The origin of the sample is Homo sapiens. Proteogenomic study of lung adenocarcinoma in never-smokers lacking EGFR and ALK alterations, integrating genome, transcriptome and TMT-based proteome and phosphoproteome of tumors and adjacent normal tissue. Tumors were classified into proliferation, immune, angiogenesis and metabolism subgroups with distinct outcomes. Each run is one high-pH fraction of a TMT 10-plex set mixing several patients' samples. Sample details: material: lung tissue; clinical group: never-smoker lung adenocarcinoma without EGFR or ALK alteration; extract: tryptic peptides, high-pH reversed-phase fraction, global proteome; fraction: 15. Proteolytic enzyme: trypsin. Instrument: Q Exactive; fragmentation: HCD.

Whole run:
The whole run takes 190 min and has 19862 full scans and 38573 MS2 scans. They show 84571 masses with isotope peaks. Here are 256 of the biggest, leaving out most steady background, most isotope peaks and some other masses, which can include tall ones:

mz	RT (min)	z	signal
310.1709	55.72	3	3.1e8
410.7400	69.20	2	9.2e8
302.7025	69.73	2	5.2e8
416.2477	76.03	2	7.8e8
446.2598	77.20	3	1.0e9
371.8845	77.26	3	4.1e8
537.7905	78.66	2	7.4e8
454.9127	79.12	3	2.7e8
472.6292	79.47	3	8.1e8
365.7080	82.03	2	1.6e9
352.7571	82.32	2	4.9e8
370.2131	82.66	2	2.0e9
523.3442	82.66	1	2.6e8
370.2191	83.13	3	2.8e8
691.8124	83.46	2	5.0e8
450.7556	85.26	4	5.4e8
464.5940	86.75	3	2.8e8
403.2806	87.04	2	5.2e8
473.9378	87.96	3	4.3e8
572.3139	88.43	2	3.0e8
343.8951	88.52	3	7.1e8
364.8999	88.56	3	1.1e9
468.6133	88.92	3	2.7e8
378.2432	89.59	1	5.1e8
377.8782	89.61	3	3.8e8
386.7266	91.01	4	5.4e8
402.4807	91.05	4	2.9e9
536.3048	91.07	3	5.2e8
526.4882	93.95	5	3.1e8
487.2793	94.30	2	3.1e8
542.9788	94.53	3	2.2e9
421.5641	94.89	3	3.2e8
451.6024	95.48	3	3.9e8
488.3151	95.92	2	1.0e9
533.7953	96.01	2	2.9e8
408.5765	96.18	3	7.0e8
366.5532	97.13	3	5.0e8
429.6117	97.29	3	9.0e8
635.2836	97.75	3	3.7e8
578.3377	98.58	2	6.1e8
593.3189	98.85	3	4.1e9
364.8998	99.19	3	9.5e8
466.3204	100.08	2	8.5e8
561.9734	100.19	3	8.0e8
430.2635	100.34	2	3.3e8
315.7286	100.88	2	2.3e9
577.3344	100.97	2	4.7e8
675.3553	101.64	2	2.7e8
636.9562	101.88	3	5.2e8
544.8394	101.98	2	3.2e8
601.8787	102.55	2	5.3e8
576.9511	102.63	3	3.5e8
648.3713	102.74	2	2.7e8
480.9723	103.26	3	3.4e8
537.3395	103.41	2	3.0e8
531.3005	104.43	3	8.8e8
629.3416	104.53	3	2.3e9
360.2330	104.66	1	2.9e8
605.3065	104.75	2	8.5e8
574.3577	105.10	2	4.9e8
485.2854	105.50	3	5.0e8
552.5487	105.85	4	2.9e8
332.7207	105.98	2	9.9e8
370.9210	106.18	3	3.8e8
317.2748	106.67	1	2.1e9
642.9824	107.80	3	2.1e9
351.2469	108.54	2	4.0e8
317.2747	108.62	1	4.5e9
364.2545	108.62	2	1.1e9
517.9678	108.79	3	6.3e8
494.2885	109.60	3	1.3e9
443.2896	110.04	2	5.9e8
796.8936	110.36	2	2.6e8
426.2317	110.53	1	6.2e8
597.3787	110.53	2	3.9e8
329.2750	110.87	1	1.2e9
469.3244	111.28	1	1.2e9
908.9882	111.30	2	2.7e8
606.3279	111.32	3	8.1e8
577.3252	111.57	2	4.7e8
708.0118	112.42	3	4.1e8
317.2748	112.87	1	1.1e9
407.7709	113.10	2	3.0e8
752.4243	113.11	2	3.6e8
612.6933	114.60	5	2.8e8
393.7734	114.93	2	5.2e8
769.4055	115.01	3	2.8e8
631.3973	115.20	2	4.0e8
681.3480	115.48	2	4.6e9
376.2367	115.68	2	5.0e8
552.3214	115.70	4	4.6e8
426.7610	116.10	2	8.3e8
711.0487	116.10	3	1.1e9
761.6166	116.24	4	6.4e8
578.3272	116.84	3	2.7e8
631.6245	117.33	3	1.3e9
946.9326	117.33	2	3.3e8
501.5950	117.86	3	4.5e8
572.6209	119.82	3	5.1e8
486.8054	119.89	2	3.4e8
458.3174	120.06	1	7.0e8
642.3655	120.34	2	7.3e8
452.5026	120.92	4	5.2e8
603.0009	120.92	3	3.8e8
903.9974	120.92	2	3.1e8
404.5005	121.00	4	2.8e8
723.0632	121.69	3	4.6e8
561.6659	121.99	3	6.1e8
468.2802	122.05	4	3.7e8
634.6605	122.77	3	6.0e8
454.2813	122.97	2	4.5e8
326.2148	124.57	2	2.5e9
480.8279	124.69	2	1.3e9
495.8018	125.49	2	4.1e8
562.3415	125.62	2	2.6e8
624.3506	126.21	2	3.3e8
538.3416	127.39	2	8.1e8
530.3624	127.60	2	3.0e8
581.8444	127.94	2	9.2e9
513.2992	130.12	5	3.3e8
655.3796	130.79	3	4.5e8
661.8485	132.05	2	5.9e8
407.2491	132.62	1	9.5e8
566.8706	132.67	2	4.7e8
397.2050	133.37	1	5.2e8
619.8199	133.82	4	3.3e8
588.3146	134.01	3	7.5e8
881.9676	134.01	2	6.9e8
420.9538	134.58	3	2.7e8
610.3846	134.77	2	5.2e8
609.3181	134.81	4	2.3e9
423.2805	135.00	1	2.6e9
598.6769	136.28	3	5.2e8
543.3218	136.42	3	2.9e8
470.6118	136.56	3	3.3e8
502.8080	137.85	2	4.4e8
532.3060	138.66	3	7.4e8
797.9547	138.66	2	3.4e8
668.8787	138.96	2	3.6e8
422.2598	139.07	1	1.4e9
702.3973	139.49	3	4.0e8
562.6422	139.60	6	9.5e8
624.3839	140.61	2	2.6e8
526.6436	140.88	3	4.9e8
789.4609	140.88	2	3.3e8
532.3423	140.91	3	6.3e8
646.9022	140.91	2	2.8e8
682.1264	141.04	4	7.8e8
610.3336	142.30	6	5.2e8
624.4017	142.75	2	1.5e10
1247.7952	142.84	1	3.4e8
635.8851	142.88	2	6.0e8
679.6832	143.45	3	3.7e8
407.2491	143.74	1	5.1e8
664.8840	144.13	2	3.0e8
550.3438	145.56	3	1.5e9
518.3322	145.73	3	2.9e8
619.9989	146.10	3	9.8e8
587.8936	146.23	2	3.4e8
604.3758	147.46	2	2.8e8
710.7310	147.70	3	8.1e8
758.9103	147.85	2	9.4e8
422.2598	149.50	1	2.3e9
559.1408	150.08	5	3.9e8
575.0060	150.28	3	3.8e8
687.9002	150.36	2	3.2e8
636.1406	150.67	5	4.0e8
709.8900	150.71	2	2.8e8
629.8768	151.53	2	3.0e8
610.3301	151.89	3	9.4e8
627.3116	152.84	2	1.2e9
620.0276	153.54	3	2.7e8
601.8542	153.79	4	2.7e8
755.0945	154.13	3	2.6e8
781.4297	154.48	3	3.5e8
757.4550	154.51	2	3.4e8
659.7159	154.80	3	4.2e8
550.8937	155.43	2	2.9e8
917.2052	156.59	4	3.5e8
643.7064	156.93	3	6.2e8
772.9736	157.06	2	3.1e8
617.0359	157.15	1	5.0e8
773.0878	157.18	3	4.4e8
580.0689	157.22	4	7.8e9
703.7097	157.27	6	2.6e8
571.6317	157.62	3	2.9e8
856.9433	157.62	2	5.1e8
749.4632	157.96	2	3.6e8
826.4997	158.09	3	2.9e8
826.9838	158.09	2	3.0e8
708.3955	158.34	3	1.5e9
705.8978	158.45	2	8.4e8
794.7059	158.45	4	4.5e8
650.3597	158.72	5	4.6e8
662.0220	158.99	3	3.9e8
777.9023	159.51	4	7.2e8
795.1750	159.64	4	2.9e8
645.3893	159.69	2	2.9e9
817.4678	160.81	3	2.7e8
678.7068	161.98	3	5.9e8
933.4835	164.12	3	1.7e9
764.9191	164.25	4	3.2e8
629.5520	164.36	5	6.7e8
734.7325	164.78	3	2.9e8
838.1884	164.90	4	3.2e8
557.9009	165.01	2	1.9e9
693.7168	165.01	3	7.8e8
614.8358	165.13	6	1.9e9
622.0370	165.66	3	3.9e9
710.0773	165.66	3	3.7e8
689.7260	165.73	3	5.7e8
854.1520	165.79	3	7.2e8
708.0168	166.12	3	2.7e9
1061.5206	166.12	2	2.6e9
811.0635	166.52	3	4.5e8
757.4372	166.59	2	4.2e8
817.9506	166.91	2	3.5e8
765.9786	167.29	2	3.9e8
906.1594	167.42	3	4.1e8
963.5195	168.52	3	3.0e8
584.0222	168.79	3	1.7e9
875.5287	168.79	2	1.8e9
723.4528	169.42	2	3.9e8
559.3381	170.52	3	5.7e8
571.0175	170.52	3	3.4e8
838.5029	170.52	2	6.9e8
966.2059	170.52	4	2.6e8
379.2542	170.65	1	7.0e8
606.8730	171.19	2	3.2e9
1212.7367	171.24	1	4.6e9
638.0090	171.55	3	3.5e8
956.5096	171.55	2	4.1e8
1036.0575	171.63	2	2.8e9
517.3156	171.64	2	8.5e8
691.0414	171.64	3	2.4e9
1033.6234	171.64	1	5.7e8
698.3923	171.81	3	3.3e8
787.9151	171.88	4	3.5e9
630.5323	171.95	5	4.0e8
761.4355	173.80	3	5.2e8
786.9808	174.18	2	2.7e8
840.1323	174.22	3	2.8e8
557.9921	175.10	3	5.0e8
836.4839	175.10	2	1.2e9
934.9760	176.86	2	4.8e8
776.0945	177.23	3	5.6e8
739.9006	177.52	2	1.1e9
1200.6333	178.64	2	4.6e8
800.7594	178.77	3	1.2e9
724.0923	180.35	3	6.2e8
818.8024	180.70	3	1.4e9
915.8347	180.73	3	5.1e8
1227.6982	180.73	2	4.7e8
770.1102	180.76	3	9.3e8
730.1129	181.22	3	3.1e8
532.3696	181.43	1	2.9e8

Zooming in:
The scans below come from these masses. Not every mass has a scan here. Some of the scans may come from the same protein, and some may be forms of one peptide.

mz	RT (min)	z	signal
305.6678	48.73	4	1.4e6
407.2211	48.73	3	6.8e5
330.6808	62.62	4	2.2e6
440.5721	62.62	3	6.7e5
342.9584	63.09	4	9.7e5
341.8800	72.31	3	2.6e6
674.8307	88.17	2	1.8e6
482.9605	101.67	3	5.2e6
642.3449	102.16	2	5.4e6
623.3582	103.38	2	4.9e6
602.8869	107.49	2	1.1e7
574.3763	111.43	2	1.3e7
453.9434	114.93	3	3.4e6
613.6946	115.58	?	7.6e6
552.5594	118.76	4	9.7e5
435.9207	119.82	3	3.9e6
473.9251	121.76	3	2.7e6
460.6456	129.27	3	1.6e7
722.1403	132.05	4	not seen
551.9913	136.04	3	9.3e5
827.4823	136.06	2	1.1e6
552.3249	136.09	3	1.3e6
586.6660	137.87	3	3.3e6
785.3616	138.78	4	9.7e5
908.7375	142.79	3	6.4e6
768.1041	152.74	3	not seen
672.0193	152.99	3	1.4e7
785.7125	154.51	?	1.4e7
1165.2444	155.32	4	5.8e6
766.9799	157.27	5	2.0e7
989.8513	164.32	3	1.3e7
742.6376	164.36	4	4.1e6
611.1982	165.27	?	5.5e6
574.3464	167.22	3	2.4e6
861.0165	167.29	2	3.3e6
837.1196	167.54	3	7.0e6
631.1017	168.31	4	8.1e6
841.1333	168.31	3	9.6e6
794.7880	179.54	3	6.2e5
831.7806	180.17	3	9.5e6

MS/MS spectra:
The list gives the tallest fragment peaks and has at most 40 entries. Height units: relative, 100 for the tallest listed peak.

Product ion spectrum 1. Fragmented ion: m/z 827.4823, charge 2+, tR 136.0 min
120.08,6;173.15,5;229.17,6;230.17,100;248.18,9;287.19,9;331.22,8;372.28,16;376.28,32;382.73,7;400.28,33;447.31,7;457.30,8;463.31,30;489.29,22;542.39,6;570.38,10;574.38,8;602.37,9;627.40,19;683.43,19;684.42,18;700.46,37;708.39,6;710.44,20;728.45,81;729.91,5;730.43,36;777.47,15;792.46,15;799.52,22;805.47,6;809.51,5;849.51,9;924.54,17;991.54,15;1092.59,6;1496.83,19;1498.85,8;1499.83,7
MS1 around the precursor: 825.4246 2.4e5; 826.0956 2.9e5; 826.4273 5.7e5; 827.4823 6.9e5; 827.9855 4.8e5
Candidate: [TMT6plex]-TGTLQFNTVSK[TMT6plex] 0.99
Identified fragments: imm F = 120.08, cleaved tag = 230.17, b1 = 331.22, y1 = 376.28, y2 = 463.31, b3 = 489.29, a4 = 574.38, b4 = 602.37, b5 = 730.43, y5 = 777.47, y6 = 924.54, b7 = 991.54, b8 = 1092.59

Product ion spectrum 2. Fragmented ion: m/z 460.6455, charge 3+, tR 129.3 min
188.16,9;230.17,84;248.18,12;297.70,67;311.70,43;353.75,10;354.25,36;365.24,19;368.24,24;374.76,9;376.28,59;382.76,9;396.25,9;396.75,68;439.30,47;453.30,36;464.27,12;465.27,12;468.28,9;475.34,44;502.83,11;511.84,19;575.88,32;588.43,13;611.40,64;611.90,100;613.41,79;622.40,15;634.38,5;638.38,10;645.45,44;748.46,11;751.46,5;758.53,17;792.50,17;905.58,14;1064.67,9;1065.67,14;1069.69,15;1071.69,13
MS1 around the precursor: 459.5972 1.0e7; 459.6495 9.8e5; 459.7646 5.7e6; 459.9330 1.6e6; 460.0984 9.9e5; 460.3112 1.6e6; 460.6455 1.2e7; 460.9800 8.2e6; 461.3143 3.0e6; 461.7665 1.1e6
Candidate: [TMT6plex]-RVAVHLVK[TMT6plex] 0.30
Identified fragments: cleaved tag = 230.17, y1 = 376.28, b5²⁺ = 396.75, b6²⁺ = 453.30, y2 = 475.34, b7²⁺ = 502.83, y3 = 588.43, b5 = 792.50, b6 = 905.58

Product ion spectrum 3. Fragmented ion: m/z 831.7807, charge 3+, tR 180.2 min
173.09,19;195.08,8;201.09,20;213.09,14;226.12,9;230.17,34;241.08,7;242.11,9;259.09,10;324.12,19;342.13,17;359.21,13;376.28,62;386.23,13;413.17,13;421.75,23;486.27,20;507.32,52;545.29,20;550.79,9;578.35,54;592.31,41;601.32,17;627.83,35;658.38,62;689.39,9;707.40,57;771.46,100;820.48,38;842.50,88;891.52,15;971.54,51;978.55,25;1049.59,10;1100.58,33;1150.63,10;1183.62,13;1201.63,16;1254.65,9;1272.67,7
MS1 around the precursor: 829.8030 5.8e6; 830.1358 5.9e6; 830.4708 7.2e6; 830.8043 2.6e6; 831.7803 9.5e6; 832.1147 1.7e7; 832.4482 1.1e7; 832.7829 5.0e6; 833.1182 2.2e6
Candidate: [TMT6plex]-EWLLAEETAATASAIEAMK[TMT6plex] 0.99
Identified fragments: int TA = 173.09, int AE = 201.09, cleaved tag = 230.17, int EE-H2O = 241.08, int EE = 259.09, b1 = 359.21, y1 = 376.28, y2 = 507.32, b2 = 545.29, y3 = 578.35, b3 = 658.38, y4-H2O = 689.39, y4 = 707.40, b4 = 771.46, y5 = 820.48, b5 = 842.50, y6 = 891.52, b6 = 971.54, y7 = 978.55, y8 = 1049.59, b7 = 1100.58, y9 = 1150.63, b8-H2O = 1183.62, b8 = 1201.63, b9-H2O = 1254.65, b9 = 1272.67

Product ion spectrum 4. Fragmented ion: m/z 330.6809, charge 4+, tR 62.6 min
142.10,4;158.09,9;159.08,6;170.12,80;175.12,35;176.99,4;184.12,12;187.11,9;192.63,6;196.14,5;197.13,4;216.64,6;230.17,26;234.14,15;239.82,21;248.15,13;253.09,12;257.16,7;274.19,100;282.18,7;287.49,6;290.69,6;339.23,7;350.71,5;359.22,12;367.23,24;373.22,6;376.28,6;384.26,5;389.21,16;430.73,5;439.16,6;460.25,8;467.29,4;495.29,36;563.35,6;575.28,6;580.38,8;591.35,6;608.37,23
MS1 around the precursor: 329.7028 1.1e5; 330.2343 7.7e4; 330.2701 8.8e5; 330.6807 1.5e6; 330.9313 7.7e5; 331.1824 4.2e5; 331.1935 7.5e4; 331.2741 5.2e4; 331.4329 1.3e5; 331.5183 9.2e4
Candidate: [TMT6plex]-HQIHDADVR 0.99
Identified fragments: y1-NH3 = 158.09, y1 = 175.12, b1²⁺ = 184.12, cleaved tag = 230.17, b2²⁺ = 248.15, int HD = 253.09, y2-NH3 = 257.16, y2 = 274.19, b5³⁺ = 287.49, a1 = 339.23, b1 = 367.23, b4²⁺ = 373.22, y3 = 389.21, b5²⁺ = 430.73, int HDAD = 439.16, y4 = 460.25, a2 = 467.29, b2 = 495.29, y5 = 575.28, a3 = 580.38, b3-NH3 = 591.35, b3 = 608.37

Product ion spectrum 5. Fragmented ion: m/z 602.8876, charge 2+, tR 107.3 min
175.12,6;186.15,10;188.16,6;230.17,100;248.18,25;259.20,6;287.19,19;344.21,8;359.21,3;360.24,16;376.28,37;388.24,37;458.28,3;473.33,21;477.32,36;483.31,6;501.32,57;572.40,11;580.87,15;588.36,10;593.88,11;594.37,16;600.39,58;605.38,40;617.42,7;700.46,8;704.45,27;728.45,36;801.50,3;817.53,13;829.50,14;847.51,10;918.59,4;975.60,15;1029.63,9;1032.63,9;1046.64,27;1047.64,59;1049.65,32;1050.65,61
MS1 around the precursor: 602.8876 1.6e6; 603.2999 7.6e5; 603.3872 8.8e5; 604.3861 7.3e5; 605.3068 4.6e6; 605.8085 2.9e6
Candidate: [TMT6plex]-GTLVQTK[TMT6plex] 0.99
Identified fragments: cleaved tag = 230.17, a1 = 259.20, b1 = 287.19, y4-NH3²⁺ = 344.21, a2 = 360.24, y1 = 376.28, b2 = 388.24, a3 = 473.33, y2 = 477.32, b3-H2O = 483.31, b3 = 501.32, a4 = 572.40, y3-NH3 = 588.36, precursor-H2O²⁺ = 593.88, precursor-NH3²⁺ = 594.37, b4 = 600.39, y3 = 605.38, a5 = 700.46, y4 = 704.45, b5 = 728.45, a6 = 801.50, y5 = 817.53, b6 = 829.50, y6 = 918.59

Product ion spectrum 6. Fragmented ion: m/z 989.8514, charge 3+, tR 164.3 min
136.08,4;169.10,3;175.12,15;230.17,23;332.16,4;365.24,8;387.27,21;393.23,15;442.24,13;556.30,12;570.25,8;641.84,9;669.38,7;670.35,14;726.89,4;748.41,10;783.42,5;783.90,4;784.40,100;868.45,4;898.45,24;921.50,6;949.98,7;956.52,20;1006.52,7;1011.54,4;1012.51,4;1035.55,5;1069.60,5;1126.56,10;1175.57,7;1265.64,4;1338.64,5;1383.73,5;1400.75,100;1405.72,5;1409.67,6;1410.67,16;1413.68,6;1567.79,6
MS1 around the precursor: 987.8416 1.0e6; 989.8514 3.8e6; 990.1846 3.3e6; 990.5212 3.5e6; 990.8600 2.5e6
Candidate: [TMT6plex]-YYLNDLDRVADPAYLPTQQDVLR 0.99
Identified fragments: imm Y = 136.08, int PA = 169.10, y1 = 175.12, cleaved tag = 230.17, int PAY = 332.16, a1 = 365.24, y3 = 387.27, b1 = 393.23, int DRVA = 442.24, b2 = 556.30, int PTQQD = 570.25, b8²⁺ = 641.84, b3 = 669.38, b10²⁺ = 726.89, b4 = 783.42, b11²⁺ = 784.40, b13²⁺ = 868.45, b5 = 898.45, y16²⁺ = 921.50, b14²⁺ = 949.98, y8 = 956.52, b15²⁺ = 1006.52, b6 = 1011.54, y18²⁺ = 1035.55, y9 = 1069.60, b7 = 1126.56, b8-NH3 = 1265.64, y12-NH3 = 1383.73, y12 = 1400.75, b11 = 1567.79

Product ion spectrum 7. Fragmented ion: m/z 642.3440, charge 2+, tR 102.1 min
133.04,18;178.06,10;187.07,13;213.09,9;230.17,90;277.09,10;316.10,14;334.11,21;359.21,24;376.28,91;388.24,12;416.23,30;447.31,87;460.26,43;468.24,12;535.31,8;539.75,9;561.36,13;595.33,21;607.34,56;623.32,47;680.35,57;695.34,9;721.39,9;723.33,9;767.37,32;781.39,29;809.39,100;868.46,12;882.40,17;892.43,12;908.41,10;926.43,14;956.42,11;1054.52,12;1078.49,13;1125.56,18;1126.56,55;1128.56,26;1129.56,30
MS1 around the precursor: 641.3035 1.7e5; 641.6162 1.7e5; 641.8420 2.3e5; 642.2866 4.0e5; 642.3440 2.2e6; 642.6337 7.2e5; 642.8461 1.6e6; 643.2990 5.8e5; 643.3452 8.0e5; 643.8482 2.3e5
Candidate: [TMT6plex]-GEFC[Carbamidomethyl]GQK[TMT6plex] 0.98
Identified fragments: imm C(cam) = 133.04, cleaved tag = 230.17, y1 = 376.28, a2 = 388.24, b2 = 416.23, a3 = 535.31, y3 = 561.36, a4 = 695.34, y4 = 721.39, b4 = 723.33, y5 = 868.46, b6 = 908.41

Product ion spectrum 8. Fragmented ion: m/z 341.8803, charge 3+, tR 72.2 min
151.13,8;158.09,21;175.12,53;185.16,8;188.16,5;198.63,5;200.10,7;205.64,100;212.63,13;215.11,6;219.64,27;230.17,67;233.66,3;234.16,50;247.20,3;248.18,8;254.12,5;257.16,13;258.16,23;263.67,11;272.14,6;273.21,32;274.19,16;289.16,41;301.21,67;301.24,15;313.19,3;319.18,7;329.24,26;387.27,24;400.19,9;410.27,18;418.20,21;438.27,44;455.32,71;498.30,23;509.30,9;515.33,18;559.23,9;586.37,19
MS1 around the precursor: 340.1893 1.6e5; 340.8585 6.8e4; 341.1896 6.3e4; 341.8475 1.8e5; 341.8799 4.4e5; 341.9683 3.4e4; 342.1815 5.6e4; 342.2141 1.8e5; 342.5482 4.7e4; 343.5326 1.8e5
Candidate: [TMT6plex]-AHAQLVR 0.99
Identified fragments: y1-NH3 = 158.09, y1 = 175.12, int AQ = 200.10, b2²⁺ = 219.64, cleaved tag = 230.17, y2-NH3 = 257.16, a1 = 273.21, y2 = 274.19, b1 = 301.21, int AQL = 313.19, b4²⁺ = 319.18, y3 = 387.27, a2 = 410.27, b2 = 438.27, y4-NH3 = 498.30, b3 = 509.30, y4 = 515.33, y5 = 586.37

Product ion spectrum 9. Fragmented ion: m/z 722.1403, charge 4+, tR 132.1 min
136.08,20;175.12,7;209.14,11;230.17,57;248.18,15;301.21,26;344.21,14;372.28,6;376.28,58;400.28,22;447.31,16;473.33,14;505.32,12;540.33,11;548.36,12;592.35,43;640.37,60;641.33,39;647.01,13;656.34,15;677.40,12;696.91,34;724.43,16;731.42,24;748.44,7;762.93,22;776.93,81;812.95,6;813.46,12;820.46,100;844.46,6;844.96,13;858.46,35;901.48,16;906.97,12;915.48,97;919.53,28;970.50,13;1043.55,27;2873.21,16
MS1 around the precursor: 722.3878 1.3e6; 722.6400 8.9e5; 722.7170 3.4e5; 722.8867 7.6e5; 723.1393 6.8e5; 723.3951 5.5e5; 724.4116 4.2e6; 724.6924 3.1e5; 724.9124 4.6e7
Candidate: [TMT6plex]-NLQRPLQAELC[Carbamidomethyl]YNHVVESEK[TMT6plex] 0.99
Identified fragments: imm Y = 136.08, cleaved tag = 230.17, b1 = 344.21, y1 = 376.28, y2 = 505.32, b7²⁺ = 540.33, y3 = 592.35, b9²⁺ = 640.37, b14³⁺ = 656.34, b10²⁺ = 696.91, b4-NH3 = 724.43, b11²⁺ = 776.93, y5 = 820.46, b12²⁺ = 858.46, b13-NH3²⁺ = 906.97, b13²⁺ = 915.48, y6 = 919.53

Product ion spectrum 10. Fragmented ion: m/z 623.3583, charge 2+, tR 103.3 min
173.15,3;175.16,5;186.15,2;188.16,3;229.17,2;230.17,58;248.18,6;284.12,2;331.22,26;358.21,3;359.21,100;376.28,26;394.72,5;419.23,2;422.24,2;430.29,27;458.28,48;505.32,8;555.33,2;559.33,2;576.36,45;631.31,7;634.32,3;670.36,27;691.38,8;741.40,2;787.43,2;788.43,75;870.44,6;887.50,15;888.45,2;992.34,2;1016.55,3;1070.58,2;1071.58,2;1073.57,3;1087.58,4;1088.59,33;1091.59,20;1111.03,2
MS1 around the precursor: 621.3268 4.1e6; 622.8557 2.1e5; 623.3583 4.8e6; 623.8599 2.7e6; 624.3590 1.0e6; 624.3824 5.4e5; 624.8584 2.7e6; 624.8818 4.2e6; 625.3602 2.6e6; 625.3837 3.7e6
Candidate: [TMT6plex]-EVPDAEK[TMT6plex] 0.99
Identified fragments: cleaved tag = 230.17, int PDA = 284.12, a1 = 331.22, b1 = 359.21, y1 = 376.28, y5²⁺ = 394.72, a2 = 430.29, b2 = 458.28, y2 = 505.32, b3 = 555.33, y3-NH3 = 559.33, y3 = 576.36, b4 = 670.36, y4 = 691.38, b5 = 741.40, y5 = 788.43, b6 = 870.44, y6 = 887.50

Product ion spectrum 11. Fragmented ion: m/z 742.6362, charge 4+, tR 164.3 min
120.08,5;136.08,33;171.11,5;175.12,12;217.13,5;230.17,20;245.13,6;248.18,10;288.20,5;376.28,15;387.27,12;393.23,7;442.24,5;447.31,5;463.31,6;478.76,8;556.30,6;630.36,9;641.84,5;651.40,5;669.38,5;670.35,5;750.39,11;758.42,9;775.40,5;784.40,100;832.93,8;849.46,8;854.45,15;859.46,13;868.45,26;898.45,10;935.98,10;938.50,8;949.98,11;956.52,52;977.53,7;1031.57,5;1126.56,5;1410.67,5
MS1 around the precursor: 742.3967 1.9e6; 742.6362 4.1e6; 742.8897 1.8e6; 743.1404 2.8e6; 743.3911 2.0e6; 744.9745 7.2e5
Same neutral mass as scan 6, at another charge and at about the same time. Recurring here: that scan's b7, b8²⁺, b11²⁺, b13²⁺, b14²⁺, y1, y3 and y8.
Candidate: [TMT6plex]-YYLNDLDRVADPAYLPTQQDVLR 0.90
Identified fragments: imm Y = 136.08, int VA = 171.11, y1 = 175.12, cleaved tag = 230.17, y2 = 288.20, y3 = 387.27, b1 = 393.23, int DRVA = 442.24, y8²⁺ = 478.76, b2 = 556.30, y5 = 630.36, b8²⁺ = 641.84, b3 = 669.38, y6 = 758.42, b11-H2O²⁺ = 775.40, b11²⁺ = 784.40, b12²⁺ = 832.93, y7 = 859.46, b13²⁺ = 868.45, b5 = 898.45, y8-H2O = 938.50, b14²⁺ = 949.98, y8 = 956.52, b7 = 1126.56

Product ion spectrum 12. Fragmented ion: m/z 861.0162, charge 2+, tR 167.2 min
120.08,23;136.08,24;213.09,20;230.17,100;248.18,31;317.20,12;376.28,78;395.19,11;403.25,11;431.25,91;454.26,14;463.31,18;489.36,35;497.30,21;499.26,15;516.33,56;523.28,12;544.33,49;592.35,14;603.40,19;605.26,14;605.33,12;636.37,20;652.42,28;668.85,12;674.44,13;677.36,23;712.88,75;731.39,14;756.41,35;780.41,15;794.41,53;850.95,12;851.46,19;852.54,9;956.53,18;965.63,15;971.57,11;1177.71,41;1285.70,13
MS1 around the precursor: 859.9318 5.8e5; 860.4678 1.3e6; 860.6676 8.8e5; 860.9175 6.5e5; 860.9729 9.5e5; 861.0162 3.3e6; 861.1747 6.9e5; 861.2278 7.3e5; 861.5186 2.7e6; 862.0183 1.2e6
Candidate: [TMT6plex]-SNIPDLSIYLK[TMT6plex] 0.99
Identified fragments: imm Y = 136.08, int PD = 213.09, cleaved tag = 230.17, b1 = 317.20, y1 = 376.28, a2 = 403.25, b2 = 431.25, y2 = 489.36, a3 = 516.33, b3 = 544.33, y3 = 652.42, b5 = 756.41, y5 = 852.54, b7 = 956.53, y6 = 965.63, y8 = 1177.71

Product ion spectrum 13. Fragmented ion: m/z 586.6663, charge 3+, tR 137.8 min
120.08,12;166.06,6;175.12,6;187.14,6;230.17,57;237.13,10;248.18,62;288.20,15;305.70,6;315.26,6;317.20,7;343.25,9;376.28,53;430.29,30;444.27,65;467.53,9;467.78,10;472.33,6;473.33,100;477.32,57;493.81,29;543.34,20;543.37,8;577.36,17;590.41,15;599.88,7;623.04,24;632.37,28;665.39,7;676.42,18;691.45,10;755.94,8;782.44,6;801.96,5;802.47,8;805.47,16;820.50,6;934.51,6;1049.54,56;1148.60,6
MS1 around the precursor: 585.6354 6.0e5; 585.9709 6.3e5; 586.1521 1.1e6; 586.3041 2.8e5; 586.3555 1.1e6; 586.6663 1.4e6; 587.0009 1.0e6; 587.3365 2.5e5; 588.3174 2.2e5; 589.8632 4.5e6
Candidate: [TMT6plex]-ISFVEEDVHPK[TMT6plex] 0.99
Identified fragments: imm F = 120.08, cleaved tag = 230.17, int VH = 237.13, y3²⁺ = 305.70, a1 = 315.26, b1 = 343.25, y1 = 376.28, b2 = 430.29, y2 = 473.33, b3 = 577.36, b4 = 676.42, b5 = 805.47, b6 = 934.51, b7 = 1049.54, b8 = 1148.60

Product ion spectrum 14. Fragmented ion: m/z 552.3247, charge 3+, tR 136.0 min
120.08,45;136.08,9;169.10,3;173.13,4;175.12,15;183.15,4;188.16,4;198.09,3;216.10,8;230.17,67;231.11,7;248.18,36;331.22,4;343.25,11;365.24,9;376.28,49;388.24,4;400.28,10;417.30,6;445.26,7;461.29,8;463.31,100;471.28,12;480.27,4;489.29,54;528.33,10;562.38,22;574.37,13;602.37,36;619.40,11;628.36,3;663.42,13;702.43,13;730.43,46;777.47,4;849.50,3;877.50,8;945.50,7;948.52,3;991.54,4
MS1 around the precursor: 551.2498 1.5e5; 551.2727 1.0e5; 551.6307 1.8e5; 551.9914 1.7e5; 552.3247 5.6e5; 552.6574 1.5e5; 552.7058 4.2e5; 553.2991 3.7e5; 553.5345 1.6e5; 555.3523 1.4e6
Candidate: [TMT6plex]-TGTLQFNTVSK[TMT6plex] isolated at M+1 0.99
Identified fragments: imm F = 120.08, int NT-H2O = 198.09, int NT = 216.10, cleaved tag = 230.17, b1 = 331.22, y1 = 376.28, b2 = 388.24, a3 = 461.29, y2 = 463.31, b3-H2O = 471.28, b3 = 489.29, y3 = 562.38, a4 = 574.37, b4 = 602.37, y4 = 663.42, a5 = 702.43, b5 = 730.43, y5 = 777.47, a6 = 849.50, b6 = 877.50, b7 = 991.54

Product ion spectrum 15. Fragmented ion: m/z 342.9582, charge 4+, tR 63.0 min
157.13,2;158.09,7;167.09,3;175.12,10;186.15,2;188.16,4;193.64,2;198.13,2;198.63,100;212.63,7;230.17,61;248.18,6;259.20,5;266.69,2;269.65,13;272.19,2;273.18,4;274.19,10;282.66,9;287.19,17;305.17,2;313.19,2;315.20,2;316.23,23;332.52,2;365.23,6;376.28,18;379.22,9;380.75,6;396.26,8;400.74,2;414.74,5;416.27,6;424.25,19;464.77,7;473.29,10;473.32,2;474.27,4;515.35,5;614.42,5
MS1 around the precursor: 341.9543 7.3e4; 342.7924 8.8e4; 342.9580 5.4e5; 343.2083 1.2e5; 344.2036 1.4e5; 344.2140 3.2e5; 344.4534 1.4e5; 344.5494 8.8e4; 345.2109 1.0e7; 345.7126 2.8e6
Candidate: [TMT6plex]-GHNAEVRK[TMT6plex] 0.99
Identified fragments: b2²⁺ = 212.63, cleaved tag = 230.17, a1 = 259.20, y2²⁺ = 266.69, b3²⁺ = 269.65, b1 = 287.19, b4²⁺ = 305.17, y3²⁺ = 316.23, y1 = 376.28, y4²⁺ = 380.75, a2 = 396.26, y5²⁺ = 416.27, b2 = 424.25, y6-NH3²⁺ = 464.77, y6²⁺ = 473.29, y2-NH3 = 515.35, y3-NH3 = 614.42

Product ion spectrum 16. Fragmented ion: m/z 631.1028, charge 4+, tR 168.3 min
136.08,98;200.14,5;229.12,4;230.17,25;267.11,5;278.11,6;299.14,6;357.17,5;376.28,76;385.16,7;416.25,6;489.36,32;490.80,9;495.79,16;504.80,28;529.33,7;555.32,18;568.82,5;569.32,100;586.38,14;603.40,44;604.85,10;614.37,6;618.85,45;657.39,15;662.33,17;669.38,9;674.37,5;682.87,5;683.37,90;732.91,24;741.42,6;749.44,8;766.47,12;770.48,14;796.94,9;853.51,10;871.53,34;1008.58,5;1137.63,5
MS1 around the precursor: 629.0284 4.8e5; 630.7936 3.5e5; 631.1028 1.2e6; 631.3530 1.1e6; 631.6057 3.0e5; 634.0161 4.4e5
Candidate: [TMT6plex]-WLQLTHEVEVQYYNIK[TMT6plex] 0.99
Identified fragments: imm Y = 136.08, int EV = 229.12, cleaved tag = 230.17, int HE = 267.11, int YN = 278.11, y1 = 376.28, b1 = 416.25, y2 = 489.36, b6-H2O²⁺ = 495.79, b6²⁺ = 504.80, b2 = 529.33, b7²⁺ = 569.32, y3-NH3 = 586.38, y3 = 603.40, b8²⁺ = 618.85, b3 = 657.39, b9-H2O²⁺ = 674.37, b9²⁺ = 683.37, b10²⁺ = 732.91, y4-NH3 = 749.44, y4 = 766.47, b4 = 770.48, b11²⁺ = 796.94, b5-H2O = 853.51, b5 = 871.53, b6 = 1008.58, b7 = 1137.63

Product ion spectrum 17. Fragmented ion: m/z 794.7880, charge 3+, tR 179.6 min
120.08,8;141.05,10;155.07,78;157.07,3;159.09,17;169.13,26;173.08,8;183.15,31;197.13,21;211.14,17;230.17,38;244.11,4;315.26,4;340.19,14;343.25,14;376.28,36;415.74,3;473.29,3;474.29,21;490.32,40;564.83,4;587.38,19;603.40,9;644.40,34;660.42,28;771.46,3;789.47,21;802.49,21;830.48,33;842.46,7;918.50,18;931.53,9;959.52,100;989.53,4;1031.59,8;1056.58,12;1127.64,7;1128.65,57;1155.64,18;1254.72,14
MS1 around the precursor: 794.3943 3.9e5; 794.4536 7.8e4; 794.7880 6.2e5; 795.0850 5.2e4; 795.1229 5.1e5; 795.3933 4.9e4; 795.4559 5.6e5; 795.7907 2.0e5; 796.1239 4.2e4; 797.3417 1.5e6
Candidate: [TMT6plex]-LMLGWEPVVPLEEGLNK[TMT6plex] 0.99
Identified fragments: imm W = 159.09, int PV-CO = 169.13, int PL-CO = 183.15, int PV = 197.13, int PL = 211.14, cleaved tag = 230.17, int GW = 244.11, a1 = 315.26, int PLE = 340.19, b1 = 343.25, y1 = 376.28, y2-NH3 = 473.29, b2 = 474.29, y2 = 490.32, y8²⁺ = 564.83, b3 = 587.38, y3 = 603.40, b4 = 644.40, y4 = 660.42, y5-H2O = 771.46, y5 = 789.47, a5 = 802.49, b5 = 830.48, y6 = 918.50, a6 = 931.53, b6 = 959.52, y7 = 1031.59, b7 = 1056.58, a8 = 1127.64, y8 = 1128.65, b8 = 1155.64, b9 = 1254.72

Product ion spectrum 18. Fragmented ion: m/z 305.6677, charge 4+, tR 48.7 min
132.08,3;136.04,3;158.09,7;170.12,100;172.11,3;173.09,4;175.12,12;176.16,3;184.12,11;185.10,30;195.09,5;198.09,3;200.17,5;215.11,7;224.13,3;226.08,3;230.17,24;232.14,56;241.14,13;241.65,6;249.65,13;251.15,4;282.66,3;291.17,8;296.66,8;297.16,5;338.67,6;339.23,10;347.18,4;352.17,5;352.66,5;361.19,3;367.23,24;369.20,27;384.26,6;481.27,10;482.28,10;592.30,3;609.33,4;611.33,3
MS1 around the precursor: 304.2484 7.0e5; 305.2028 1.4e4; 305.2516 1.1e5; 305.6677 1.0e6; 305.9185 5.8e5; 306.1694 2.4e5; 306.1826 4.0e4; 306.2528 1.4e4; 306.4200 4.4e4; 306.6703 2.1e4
Candidate: [TMT6plex]-HNQELHGR 0.99
Identified fragments: y1-NH3 = 158.09, y1 = 175.12, b1²⁺ = 184.12, y3²⁺ = 185.10, int HG = 195.09, y2-NH3 = 215.11, cleaved tag = 230.17, y2 = 232.14, b2²⁺ = 241.14, y4²⁺ = 241.65, int LH = 251.15, b3-NH3²⁺ = 296.66, y5-H2O²⁺ = 297.16, a1 = 339.23, y3-NH3 = 352.17, y6-H2O²⁺ = 361.19, b1 = 367.23, y3 = 369.20, b2 = 481.27, y4 = 482.28, b3-NH3 = 592.30, b3 = 609.33, y5 = 611.33

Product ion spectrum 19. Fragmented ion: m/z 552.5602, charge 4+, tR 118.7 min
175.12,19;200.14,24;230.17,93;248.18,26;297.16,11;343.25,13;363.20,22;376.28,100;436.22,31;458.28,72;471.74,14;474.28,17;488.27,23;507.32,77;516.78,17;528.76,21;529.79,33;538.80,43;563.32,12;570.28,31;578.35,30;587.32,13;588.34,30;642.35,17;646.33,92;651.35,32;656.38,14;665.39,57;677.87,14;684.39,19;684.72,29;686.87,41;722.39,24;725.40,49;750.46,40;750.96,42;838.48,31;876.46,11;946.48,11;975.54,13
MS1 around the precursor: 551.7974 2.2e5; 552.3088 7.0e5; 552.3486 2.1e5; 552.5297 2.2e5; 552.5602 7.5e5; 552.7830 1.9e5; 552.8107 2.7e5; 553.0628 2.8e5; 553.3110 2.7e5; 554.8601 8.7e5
Candidate: [TMT6plex]-C[Carbamidomethyl]VVHIHTPAGAAVSAMK[TMT6plex] 0.99
Identified fragments: cleaved tag = 230.17, int PAGA = 297.16, b4²⁺ = 363.20, y1 = 376.28, b6²⁺ = 488.27, y2 = 507.32, b7-H2O²⁺ = 529.79, b7²⁺ = 538.80, y3 = 578.35, b8²⁺ = 587.32, b3 = 588.34, b10-H2O²⁺ = 642.35, b10²⁺ = 651.35, y4 = 665.39, b11-H2O²⁺ = 677.87, b11²⁺ = 686.87, b12²⁺ = 722.39, b4 = 725.40, b5 = 838.48, b6 = 975.54

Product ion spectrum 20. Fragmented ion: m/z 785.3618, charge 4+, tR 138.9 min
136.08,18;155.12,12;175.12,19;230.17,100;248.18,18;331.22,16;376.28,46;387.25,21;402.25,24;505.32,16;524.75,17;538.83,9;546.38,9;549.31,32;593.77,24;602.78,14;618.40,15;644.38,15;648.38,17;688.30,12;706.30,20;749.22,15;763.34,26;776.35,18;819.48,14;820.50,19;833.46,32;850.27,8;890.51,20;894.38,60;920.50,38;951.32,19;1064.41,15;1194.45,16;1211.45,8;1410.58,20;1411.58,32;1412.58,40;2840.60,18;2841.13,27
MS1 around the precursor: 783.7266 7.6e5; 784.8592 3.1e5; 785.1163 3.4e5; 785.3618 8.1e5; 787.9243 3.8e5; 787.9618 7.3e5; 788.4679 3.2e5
Candidate: [TMT6plex]-C[Carbamidomethyl]DNSSM[Oxidation]SLQMGYTQGANQSGQVFGLGR 0.60; or [TMT6plex]-C[Carbamidomethyl]DNSSMSLQM[Oxidation]GYTQGANQSGQVFGLGR 0.30
The fragments leave the site open.
Identified fragments under the best match: imm Y = 136.08, y1 = 175.12, cleaved tag = 230.17, y4 = 402.25, y5 = 549.31, y6 = 648.38, b4 = 706.30, y8 = 833.46, y9 = 920.50

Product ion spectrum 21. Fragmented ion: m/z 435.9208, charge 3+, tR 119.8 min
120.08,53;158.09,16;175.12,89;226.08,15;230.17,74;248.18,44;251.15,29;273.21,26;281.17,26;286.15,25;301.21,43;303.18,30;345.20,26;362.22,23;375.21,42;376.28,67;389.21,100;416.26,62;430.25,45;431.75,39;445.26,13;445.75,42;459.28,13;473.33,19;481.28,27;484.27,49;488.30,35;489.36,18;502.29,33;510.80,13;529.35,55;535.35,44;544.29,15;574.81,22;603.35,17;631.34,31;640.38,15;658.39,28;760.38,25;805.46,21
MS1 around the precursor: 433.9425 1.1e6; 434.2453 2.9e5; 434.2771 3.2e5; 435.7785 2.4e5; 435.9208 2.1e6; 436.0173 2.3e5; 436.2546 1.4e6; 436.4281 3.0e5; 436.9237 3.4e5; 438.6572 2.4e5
Candidate: [TMT6plex]-DRFELLQR 0.99
Identified fragments: imm F = 120.08, y1-NH3 = 158.09, y1 = 175.12, cleaved tag = 230.17, b2²⁺ = 251.15, y2-NH3 = 286.15, y2 = 303.18, b1 = 345.20, b4²⁺ = 389.21, y3 = 416.26, precursor-NH3³⁺ = 430.25, b5²⁺ = 445.75, y7²⁺ = 481.28, b2-NH3 = 484.27, b6²⁺ = 502.29, y4 = 529.35, b3-NH3 = 631.34, y5-H2O = 640.38, y5 = 658.39, b4-NH3 = 760.38, y6 = 805.46

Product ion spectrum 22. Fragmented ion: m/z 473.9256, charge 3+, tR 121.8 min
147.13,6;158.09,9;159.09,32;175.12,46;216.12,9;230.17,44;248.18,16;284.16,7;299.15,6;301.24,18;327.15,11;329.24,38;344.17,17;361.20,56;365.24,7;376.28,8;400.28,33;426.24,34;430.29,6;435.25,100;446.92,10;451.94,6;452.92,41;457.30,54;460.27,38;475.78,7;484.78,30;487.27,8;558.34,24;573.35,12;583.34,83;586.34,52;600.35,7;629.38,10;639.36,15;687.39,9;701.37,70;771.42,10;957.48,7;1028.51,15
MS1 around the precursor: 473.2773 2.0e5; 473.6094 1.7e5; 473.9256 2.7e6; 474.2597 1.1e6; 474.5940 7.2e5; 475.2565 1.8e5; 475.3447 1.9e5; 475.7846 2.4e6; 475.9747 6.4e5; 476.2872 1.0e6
Candidate: unassigned

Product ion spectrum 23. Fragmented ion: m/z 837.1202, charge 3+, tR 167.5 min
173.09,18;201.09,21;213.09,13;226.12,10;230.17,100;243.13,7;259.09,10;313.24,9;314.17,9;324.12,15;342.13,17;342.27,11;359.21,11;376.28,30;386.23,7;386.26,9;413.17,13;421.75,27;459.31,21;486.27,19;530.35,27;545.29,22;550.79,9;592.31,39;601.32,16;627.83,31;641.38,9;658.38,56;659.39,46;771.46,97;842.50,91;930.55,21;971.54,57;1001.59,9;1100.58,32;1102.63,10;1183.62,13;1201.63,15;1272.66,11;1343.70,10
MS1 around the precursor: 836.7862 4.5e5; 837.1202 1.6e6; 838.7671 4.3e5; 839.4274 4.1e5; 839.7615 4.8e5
Relative to scan 3, the neutral mass is about 16.02 Da heavier. Shared peaks include that scan's b3, b4, b5, b6, b7, b8, b9 and y1.
Candidate: [TMT6plex]-EWLLAEETAATASAIEAM[Oxidation]K[TMT6plex] 0.90
Identified fragments: int TA = 173.09, int AE = 201.09, cleaved tag = 230.17, int IE = 243.13, int EE = 259.09, int LAE = 314.17, b1 = 359.21, y1 = 376.28, y2-CH4SO = 459.31, y3-CH4SO = 530.35, b2 = 545.29, b3 = 658.38, y4-CH4SO = 659.39, b4 = 771.46, b5 = 842.50, y7-CH4SO = 930.55, b6 = 971.54, y8-CH4SO = 1001.59, b7 = 1100.58, y9-CH4SO = 1102.63, b8-H2O = 1183.62, b8 = 1201.63, b9 = 1272.66, b10 = 1343.70

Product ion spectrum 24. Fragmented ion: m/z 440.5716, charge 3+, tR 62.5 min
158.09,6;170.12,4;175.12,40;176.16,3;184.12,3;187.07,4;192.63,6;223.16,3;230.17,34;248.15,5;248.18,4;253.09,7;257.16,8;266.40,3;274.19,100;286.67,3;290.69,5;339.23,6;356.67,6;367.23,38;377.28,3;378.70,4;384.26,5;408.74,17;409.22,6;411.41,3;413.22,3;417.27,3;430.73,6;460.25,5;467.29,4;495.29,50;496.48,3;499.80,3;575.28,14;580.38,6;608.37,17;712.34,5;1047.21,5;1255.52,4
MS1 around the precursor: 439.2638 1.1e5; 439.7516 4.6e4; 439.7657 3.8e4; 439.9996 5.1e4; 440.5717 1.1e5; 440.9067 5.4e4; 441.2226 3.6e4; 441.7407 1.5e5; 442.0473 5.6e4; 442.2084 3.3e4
The same neutral mass as scan 4, in a different charge state and at about the same time. Recurring here: scan 4's b2, b2²⁺, b3, b5²⁺, y1, y2, y4 and y5.
Candidate: [TMT6plex]-HQIHDADVR 0.99
Identified fragments: y1-NH3 = 158.09, y1 = 175.12, b1²⁺ = 184.12, int DA = 187.07, cleaved tag = 230.17, b2²⁺ = 248.15, int HD = 253.09, y2-NH3 = 257.16, y2 = 274.19, a1 = 339.23, y6²⁺ = 356.67, b1 = 367.23, b5²⁺ = 430.73, y4 = 460.25, a2 = 467.29, b2 = 495.29, y5 = 575.28, a3 = 580.38, b3 = 608.37, y6 = 712.34

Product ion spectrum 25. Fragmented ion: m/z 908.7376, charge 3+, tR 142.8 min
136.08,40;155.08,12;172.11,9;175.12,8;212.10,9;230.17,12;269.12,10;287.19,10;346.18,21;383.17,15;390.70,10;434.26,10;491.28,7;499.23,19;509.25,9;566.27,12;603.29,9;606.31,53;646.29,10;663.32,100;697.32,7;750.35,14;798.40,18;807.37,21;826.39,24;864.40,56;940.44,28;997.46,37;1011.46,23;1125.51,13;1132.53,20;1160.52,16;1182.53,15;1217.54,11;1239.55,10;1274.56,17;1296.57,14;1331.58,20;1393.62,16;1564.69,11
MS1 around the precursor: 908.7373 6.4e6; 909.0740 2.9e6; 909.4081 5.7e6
Candidate: [TMT6plex]-GFGDGYNGYGGGPGGGNFGGSPGYGGGR 0.99
Identified fragments: imm Y = 136.08, int GP = 155.08, y1 = 175.12, int GGP = 212.10, cleaved tag = 230.17, int GGGP = 269.12, b1 = 287.19, y4 = 346.18, int PGGGN = 383.17, b2 = 434.26, b3 = 491.28, y5 = 509.25, y6 = 566.27, b4 = 606.31, y7-NH3 = 646.29, b5 = 663.32, y16²⁺ = 697.32, y8 = 750.35, a6 = 798.40, y9 = 807.37, b6 = 826.39, y10 = 864.40, b7 = 940.44, b8 = 997.46, y11 = 1011.46, y12 = 1125.51, a9 = 1132.53, b9 = 1160.52, y13 = 1182.53, b10 = 1217.54, y14 = 1239.55, b11 = 1274.56, y15 = 1296.57, b12 = 1331.58, y16 = 1393.62, y19 = 1564.69

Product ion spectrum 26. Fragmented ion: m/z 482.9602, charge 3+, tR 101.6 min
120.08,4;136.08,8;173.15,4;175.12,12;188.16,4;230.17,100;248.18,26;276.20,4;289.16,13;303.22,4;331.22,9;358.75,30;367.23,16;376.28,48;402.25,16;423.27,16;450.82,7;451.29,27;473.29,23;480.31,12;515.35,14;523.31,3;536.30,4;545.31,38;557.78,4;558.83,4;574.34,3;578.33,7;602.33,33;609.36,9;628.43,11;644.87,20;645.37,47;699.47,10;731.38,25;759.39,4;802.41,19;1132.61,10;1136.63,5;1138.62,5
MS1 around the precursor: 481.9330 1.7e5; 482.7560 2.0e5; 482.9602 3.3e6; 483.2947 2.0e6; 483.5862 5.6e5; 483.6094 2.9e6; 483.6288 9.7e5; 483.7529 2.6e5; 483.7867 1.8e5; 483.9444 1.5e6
Candidate: [TMT6plex]-TAAEEALRK[TMT6plex] 0.99
Identified fragments: cleaved tag = 230.17, a1 = 303.22, b1 = 331.22, y4²⁺ = 358.75, y1 = 376.28, b2 = 402.25, y5²⁺ = 423.27, b3 = 473.29, y2-NH3 = 515.35, y7²⁺ = 523.31, b8²⁺ = 536.30, y8²⁺ = 558.83, a4 = 574.34, b4 = 602.33, y3-NH3 = 628.43, y4-NH3 = 699.47, b5 = 731.38, b6 = 802.41

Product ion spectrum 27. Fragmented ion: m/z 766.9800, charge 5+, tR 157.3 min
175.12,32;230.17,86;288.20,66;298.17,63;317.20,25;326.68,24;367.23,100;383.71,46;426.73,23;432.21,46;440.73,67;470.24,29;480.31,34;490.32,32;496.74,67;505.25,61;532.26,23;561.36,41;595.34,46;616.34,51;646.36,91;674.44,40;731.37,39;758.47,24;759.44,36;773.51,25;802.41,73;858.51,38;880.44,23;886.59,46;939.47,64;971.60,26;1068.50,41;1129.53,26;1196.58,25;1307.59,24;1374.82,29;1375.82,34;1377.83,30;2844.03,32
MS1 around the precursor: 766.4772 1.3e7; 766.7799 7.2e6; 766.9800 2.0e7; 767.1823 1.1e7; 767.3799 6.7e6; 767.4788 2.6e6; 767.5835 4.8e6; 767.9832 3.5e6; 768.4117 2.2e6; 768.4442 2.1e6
Candidate: [TMT6plex]-HLDGNNEAALEC[Carbamidomethyl]LRQAEELIQQEHADQAEIR isolated at M+1 0.98
Identified fragments: y1 = 175.12, cleaved tag = 230.17, y2 = 288.20, b3²⁺ = 298.17, b4²⁺ = 326.68, b1 = 367.23, b5²⁺ = 383.71, b6-NH3²⁺ = 432.21, b6²⁺ = 440.73, y8²⁺ = 470.24, b2 = 480.31, b7-NH3²⁺ = 496.74, b7²⁺ = 505.25, b8-NH3²⁺ = 532.26, b3 = 595.34, y5 = 616.34, y6 = 731.37, y7 = 802.41, b6 = 880.44, y8 = 939.47, y9 = 1068.50, y10 = 1196.58, y11-NH3 = 1307.59

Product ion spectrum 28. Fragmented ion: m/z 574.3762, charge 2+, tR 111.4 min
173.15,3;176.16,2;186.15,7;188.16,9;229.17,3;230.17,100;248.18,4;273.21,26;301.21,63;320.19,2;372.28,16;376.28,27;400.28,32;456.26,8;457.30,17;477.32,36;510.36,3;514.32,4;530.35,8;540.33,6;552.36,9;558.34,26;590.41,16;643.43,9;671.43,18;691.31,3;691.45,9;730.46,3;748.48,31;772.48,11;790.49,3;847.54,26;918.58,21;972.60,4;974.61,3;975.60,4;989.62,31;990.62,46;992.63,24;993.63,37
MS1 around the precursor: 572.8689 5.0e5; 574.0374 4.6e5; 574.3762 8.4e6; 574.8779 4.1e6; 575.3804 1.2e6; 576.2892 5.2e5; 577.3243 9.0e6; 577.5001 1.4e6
Candidate: [TMT6plex]-AVGTITK[TMT6plex] 0.99
Identified fragments: cleaved tag = 230.17, a1 = 273.21, b1 = 301.21, a2 = 372.28, y1 = 376.28, b2 = 400.28, b3 = 457.30, y2 = 477.32, a4 = 530.35, b4-H2O = 540.33, b4 = 558.34, y3 = 590.41, a5 = 643.43, b5 = 671.43, y4 = 691.45, y5-H2O = 730.46, y5 = 748.48, b6 = 772.48, y6 = 847.54

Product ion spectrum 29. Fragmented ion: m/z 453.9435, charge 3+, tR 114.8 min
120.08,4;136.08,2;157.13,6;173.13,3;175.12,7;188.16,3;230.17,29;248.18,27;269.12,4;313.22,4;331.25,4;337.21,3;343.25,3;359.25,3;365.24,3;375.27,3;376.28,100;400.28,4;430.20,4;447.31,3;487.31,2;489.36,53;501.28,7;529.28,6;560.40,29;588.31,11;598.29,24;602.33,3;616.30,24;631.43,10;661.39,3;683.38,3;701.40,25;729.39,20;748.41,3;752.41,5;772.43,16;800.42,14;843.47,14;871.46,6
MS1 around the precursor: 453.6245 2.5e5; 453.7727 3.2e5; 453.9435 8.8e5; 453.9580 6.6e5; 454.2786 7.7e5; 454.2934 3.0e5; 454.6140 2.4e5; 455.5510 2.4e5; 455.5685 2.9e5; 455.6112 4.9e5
Candidate: ERSGVSLAALK[TMT6plex] 0.99
Identified fragments: cleaved tag = 230.17, b2-NH3 = 269.12, y1-NH3 = 359.25, y1 = 376.28, b4 = 430.20, y2 = 489.36, a5 = 501.28, b5 = 529.28, y3 = 560.40, a6 = 588.31, b6-H2O = 598.29, b6 = 616.30, y4 = 631.43, a7 = 701.40, b7 = 729.39, a8 = 772.43, b8 = 800.42, a9 = 843.47, b9 = 871.46

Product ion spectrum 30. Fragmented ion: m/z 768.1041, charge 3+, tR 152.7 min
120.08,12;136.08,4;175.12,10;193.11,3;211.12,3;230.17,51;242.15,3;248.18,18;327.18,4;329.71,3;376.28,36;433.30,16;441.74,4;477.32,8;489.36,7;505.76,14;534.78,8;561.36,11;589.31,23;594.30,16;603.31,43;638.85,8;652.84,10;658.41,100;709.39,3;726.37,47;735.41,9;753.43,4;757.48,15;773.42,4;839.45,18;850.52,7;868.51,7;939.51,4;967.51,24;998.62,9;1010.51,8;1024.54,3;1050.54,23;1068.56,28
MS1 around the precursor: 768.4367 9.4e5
Candidate: [TMT6plex]-AYFDLQTHVIQVPQGK[TMT6plex] 0.99
Identified fragments: imm F = 120.08, imm Y = 136.08, cleaved tag = 230.17, int LQ = 242.15, y4²⁺ = 329.71, y1 = 376.28, y2 = 433.30, y3 = 561.36, b8-H2O²⁺ = 594.30, b8²⁺ = 603.31, b9²⁺ = 652.84, y4 = 658.41, b10²⁺ = 709.39, b4 = 726.37, y5 = 757.48, b11²⁺ = 773.42, b5 = 839.45, y6-NH3 = 868.51, a6 = 939.51, b6 = 967.51, y7 = 998.62, b7-H2O = 1050.54, b7 = 1068.56

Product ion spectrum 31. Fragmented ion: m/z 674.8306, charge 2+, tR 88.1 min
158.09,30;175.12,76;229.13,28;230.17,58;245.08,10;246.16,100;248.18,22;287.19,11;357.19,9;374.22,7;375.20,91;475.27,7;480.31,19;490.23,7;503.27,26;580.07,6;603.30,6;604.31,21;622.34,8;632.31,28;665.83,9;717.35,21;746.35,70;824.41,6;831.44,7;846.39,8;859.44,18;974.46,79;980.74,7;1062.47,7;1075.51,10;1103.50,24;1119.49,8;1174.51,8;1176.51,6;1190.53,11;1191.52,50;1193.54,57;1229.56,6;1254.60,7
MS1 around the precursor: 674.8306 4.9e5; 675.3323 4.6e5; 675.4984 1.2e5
Candidate: [TMT6plex]-GSEENLDEAR 0.99
Identified fragments: y1-NH3 = 158.09, y1 = 175.12, y2-NH3 = 229.13, cleaved tag = 230.17, int DE = 245.08, y2 = 246.16, b1 = 287.19, y3-H2O = 357.19, b2 = 374.22, y3 = 375.20, a3 = 475.27, y4 = 490.23, b3 = 503.27, a4 = 604.31, b4 = 632.31, precursor-H2O²⁺ = 665.83, y6 = 717.35, b5 = 746.35, a6 = 831.44, y7 = 846.39, b6 = 859.44, b7 = 974.46, y9 = 1062.47, a8 = 1075.51, b8 = 1103.50

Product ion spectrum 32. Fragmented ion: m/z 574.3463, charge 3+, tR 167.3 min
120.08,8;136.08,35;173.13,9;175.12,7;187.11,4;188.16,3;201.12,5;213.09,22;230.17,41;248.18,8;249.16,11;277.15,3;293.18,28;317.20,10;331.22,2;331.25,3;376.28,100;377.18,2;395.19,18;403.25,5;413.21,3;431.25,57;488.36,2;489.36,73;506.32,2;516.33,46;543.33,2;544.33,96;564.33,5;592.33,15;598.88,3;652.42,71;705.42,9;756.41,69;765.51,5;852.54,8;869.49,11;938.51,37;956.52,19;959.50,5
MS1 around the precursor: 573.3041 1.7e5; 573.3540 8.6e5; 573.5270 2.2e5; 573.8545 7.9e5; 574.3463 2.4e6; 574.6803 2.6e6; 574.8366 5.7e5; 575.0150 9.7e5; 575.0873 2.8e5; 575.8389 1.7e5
The same neutral mass as scan 12, in a different charge state and at about the same time. Shared peaks include that scan's b2, b3, b5, b7, y1, y2, y3 and y5.
Candidate: [TMT6plex]-SNIPDLSIYLK[TMT6plex] 0.99
Identified fragments: imm Y = 136.08, int LS-CO = 173.13, int LS = 201.12, int PD = 213.09, cleaved tag = 230.17, int IY-CO = 249.16, int IY = 277.15, b1 = 317.20, y1 = 376.28, a2 = 403.25, int PDLS = 413.21, b2 = 431.25, y2 = 489.36, a3 = 516.33, b3 = 544.33, y3 = 652.42, b5 = 756.41, y4 = 765.51, y5 = 852.54, b6 = 869.49, b7-H2O = 938.51, b7 = 956.52

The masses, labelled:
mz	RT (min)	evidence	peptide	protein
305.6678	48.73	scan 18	[TMT6plex]-HNQELHGR	TRIOBP
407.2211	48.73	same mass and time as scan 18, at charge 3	[TMT6plex]-HNQELHGR	TRIOBP
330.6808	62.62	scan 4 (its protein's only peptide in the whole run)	[TMT6plex]-HQIHDADVR	PLXNA1 (rests on one peptide)
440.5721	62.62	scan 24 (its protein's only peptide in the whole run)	[TMT6plex]-HQIHDADVR	PLXNA1 (rests on one peptide)
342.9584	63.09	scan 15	[TMT6plex]-GHNAEVRK[TMT6plex]	HNRNPA2B1
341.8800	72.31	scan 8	[TMT6plex]-AHAQLVR	GNAQ
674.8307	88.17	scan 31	[TMT6plex]-GSEENLDEAR	ADD1
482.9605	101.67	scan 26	[TMT6plex]-TAAEEALRK[TMT6plex]	LAMC1
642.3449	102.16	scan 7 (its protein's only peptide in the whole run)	[TMT6plex]-GEFC[Carbamidomethyl]GQK[TMT6plex]	SLC44A2 (rests on one peptide)
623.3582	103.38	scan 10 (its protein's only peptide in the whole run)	[TMT6plex]-EVPDAEK[TMT6plex]	IFIT3 (rests on one peptide)
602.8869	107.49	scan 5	[TMT6plex]-GTLVQTK[TMT6plex]	H1-4 (or a close relative)
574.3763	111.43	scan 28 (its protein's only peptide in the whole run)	[TMT6plex]-AVGTITK[TMT6plex]	GTPBP1 (rests on one peptide)
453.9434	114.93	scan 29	ERSGVSLAALK[TMT6plex]	H1-4 (or a close relative)
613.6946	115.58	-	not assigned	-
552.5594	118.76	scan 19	[TMT6plex]-C[Carbamidomethyl]VVHIHTPAGAAVSAMK[TMT6plex]	ADD1
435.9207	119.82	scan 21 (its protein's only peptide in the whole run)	[TMT6plex]-DRFELLQR	MAP4K2 (rests on one peptide)
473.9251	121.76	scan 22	not assigned	-
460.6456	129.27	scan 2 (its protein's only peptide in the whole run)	[TMT6plex]-RVAVHLVK[TMT6plex] (only a guess)	CCR1, if the peptide is right (rests on one peptide)
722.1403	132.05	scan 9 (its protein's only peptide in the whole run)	[TMT6plex]-NLQRPLQAELC[Carbamidomethyl]YNHVVESEK[TMT6plex]	TTC39B (rests on one peptide)
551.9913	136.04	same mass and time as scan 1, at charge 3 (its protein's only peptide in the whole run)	[TMT6plex]-TGTLQFNTVSK[TMT6plex]	JAM2 (rests on one peptide)
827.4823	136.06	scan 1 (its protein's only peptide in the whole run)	[TMT6plex]-TGTLQFNTVSK[TMT6plex]	JAM2 (rests on one peptide)
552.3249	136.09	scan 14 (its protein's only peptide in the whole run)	[TMT6plex]-TGTLQFNTVSK[TMT6plex] isolated at M+1	JAM2 (rests on one peptide)
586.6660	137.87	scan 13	[TMT6plex]-ISFVEEDVHPK[TMT6plex]	AHCTF1
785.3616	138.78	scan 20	[TMT6plex]-C[Carbamidomethyl]DNSSM[Oxidation]SLQMGYTQGANQSGQVFGLGR (site uncertain)	CNN2
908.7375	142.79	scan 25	[TMT6plex]-GFGDGYNGYGGGPGGGNFGGSPGYGGGR	HNRNPA2B1
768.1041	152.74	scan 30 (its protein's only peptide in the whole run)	[TMT6plex]-AYFDLQTHVIQVPQGK[TMT6plex]	PHF10 (rests on one peptide)
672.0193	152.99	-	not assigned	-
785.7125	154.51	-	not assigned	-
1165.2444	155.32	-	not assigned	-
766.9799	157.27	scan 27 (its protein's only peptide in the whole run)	[TMT6plex]-HLDGNNEAALEC[Carbamidomethyl]LRQAEELIQQEHADQAEIR isolated at M+1	IFIT3 (rests on one peptide)
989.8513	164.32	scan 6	[TMT6plex]-YYLNDLDRVADPAYLPTQQDVLR	GNAQ
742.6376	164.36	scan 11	[TMT6plex]-YYLNDLDRVADPAYLPTQQDVLR	GNAQ
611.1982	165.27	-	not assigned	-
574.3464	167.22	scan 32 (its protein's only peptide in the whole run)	[TMT6plex]-SNIPDLSIYLK[TMT6plex]	CBLB (rests on one peptide)
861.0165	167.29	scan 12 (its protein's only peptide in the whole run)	[TMT6plex]-SNIPDLSIYLK[TMT6plex]	CBLB (rests on one peptide)
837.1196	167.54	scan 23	[TMT6plex]-EWLLAEETAATASAIEAM[Oxidation]K[TMT6plex]	TRIOBP
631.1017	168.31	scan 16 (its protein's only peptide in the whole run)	[TMT6plex]-WLQLTHEVEVQYYNIK[TMT6plex]	STIM1 (or a close relative) (rests on one peptide)
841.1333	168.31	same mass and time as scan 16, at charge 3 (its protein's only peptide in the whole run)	[TMT6plex]-WLQLTHEVEVQYYNIK[TMT6plex]	STIM1 (or a close relative) (rests on one peptide)
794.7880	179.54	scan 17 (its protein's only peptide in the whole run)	[TMT6plex]-LMLGWEPVVPLEEGLNK[TMT6plex]	UXS1 (rests on one peptide)
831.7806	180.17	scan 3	[TMT6plex]-EWLLAEETAATASAIEAMK[TMT6plex]	TRIOBP

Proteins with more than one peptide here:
- Scans 3, 18 and 23: 2 peptides of TRIO and F-actin-binding protein (TRIOBP, Q9H2D6). These scans cover residues 2145-2163 and 2243-2250 of its 2365 residues.
- Scans 5 and 29: 2 peptides of Histone H1.4 (H1-4, P10412). These scans cover residues 53-63 and 91-97 of its 219 residues. Each could also come from a close relative.
- Scans 6, 8 and 11: 2 peptides of Guanine nucleotide-binding protein G(q) subunit alpha (GNAQ, P50148). These scans cover residues 108-114 and 159-181 of its 359 residues.
- Scans 10 and 27: 2 peptides of Interferon-induced protein with tetratricopeptide repeats 3 (IFIT3, O14879). These scans cover residues 62-92 and 351-357 of its 490 residues.
- Scans 15 and 25: 2 peptides of Heterogeneous nuclear ribonucleoproteins A2/B1 (HNRNPA2B1, P22626). These scans cover residues 179-186 and 239-266 of its 353 residues.
- Scans 19 and 31: 2 peptides of Alpha-adducin (ADD1, P35611). These scans cover residues 236-252 and 585-594 of its 737 residues.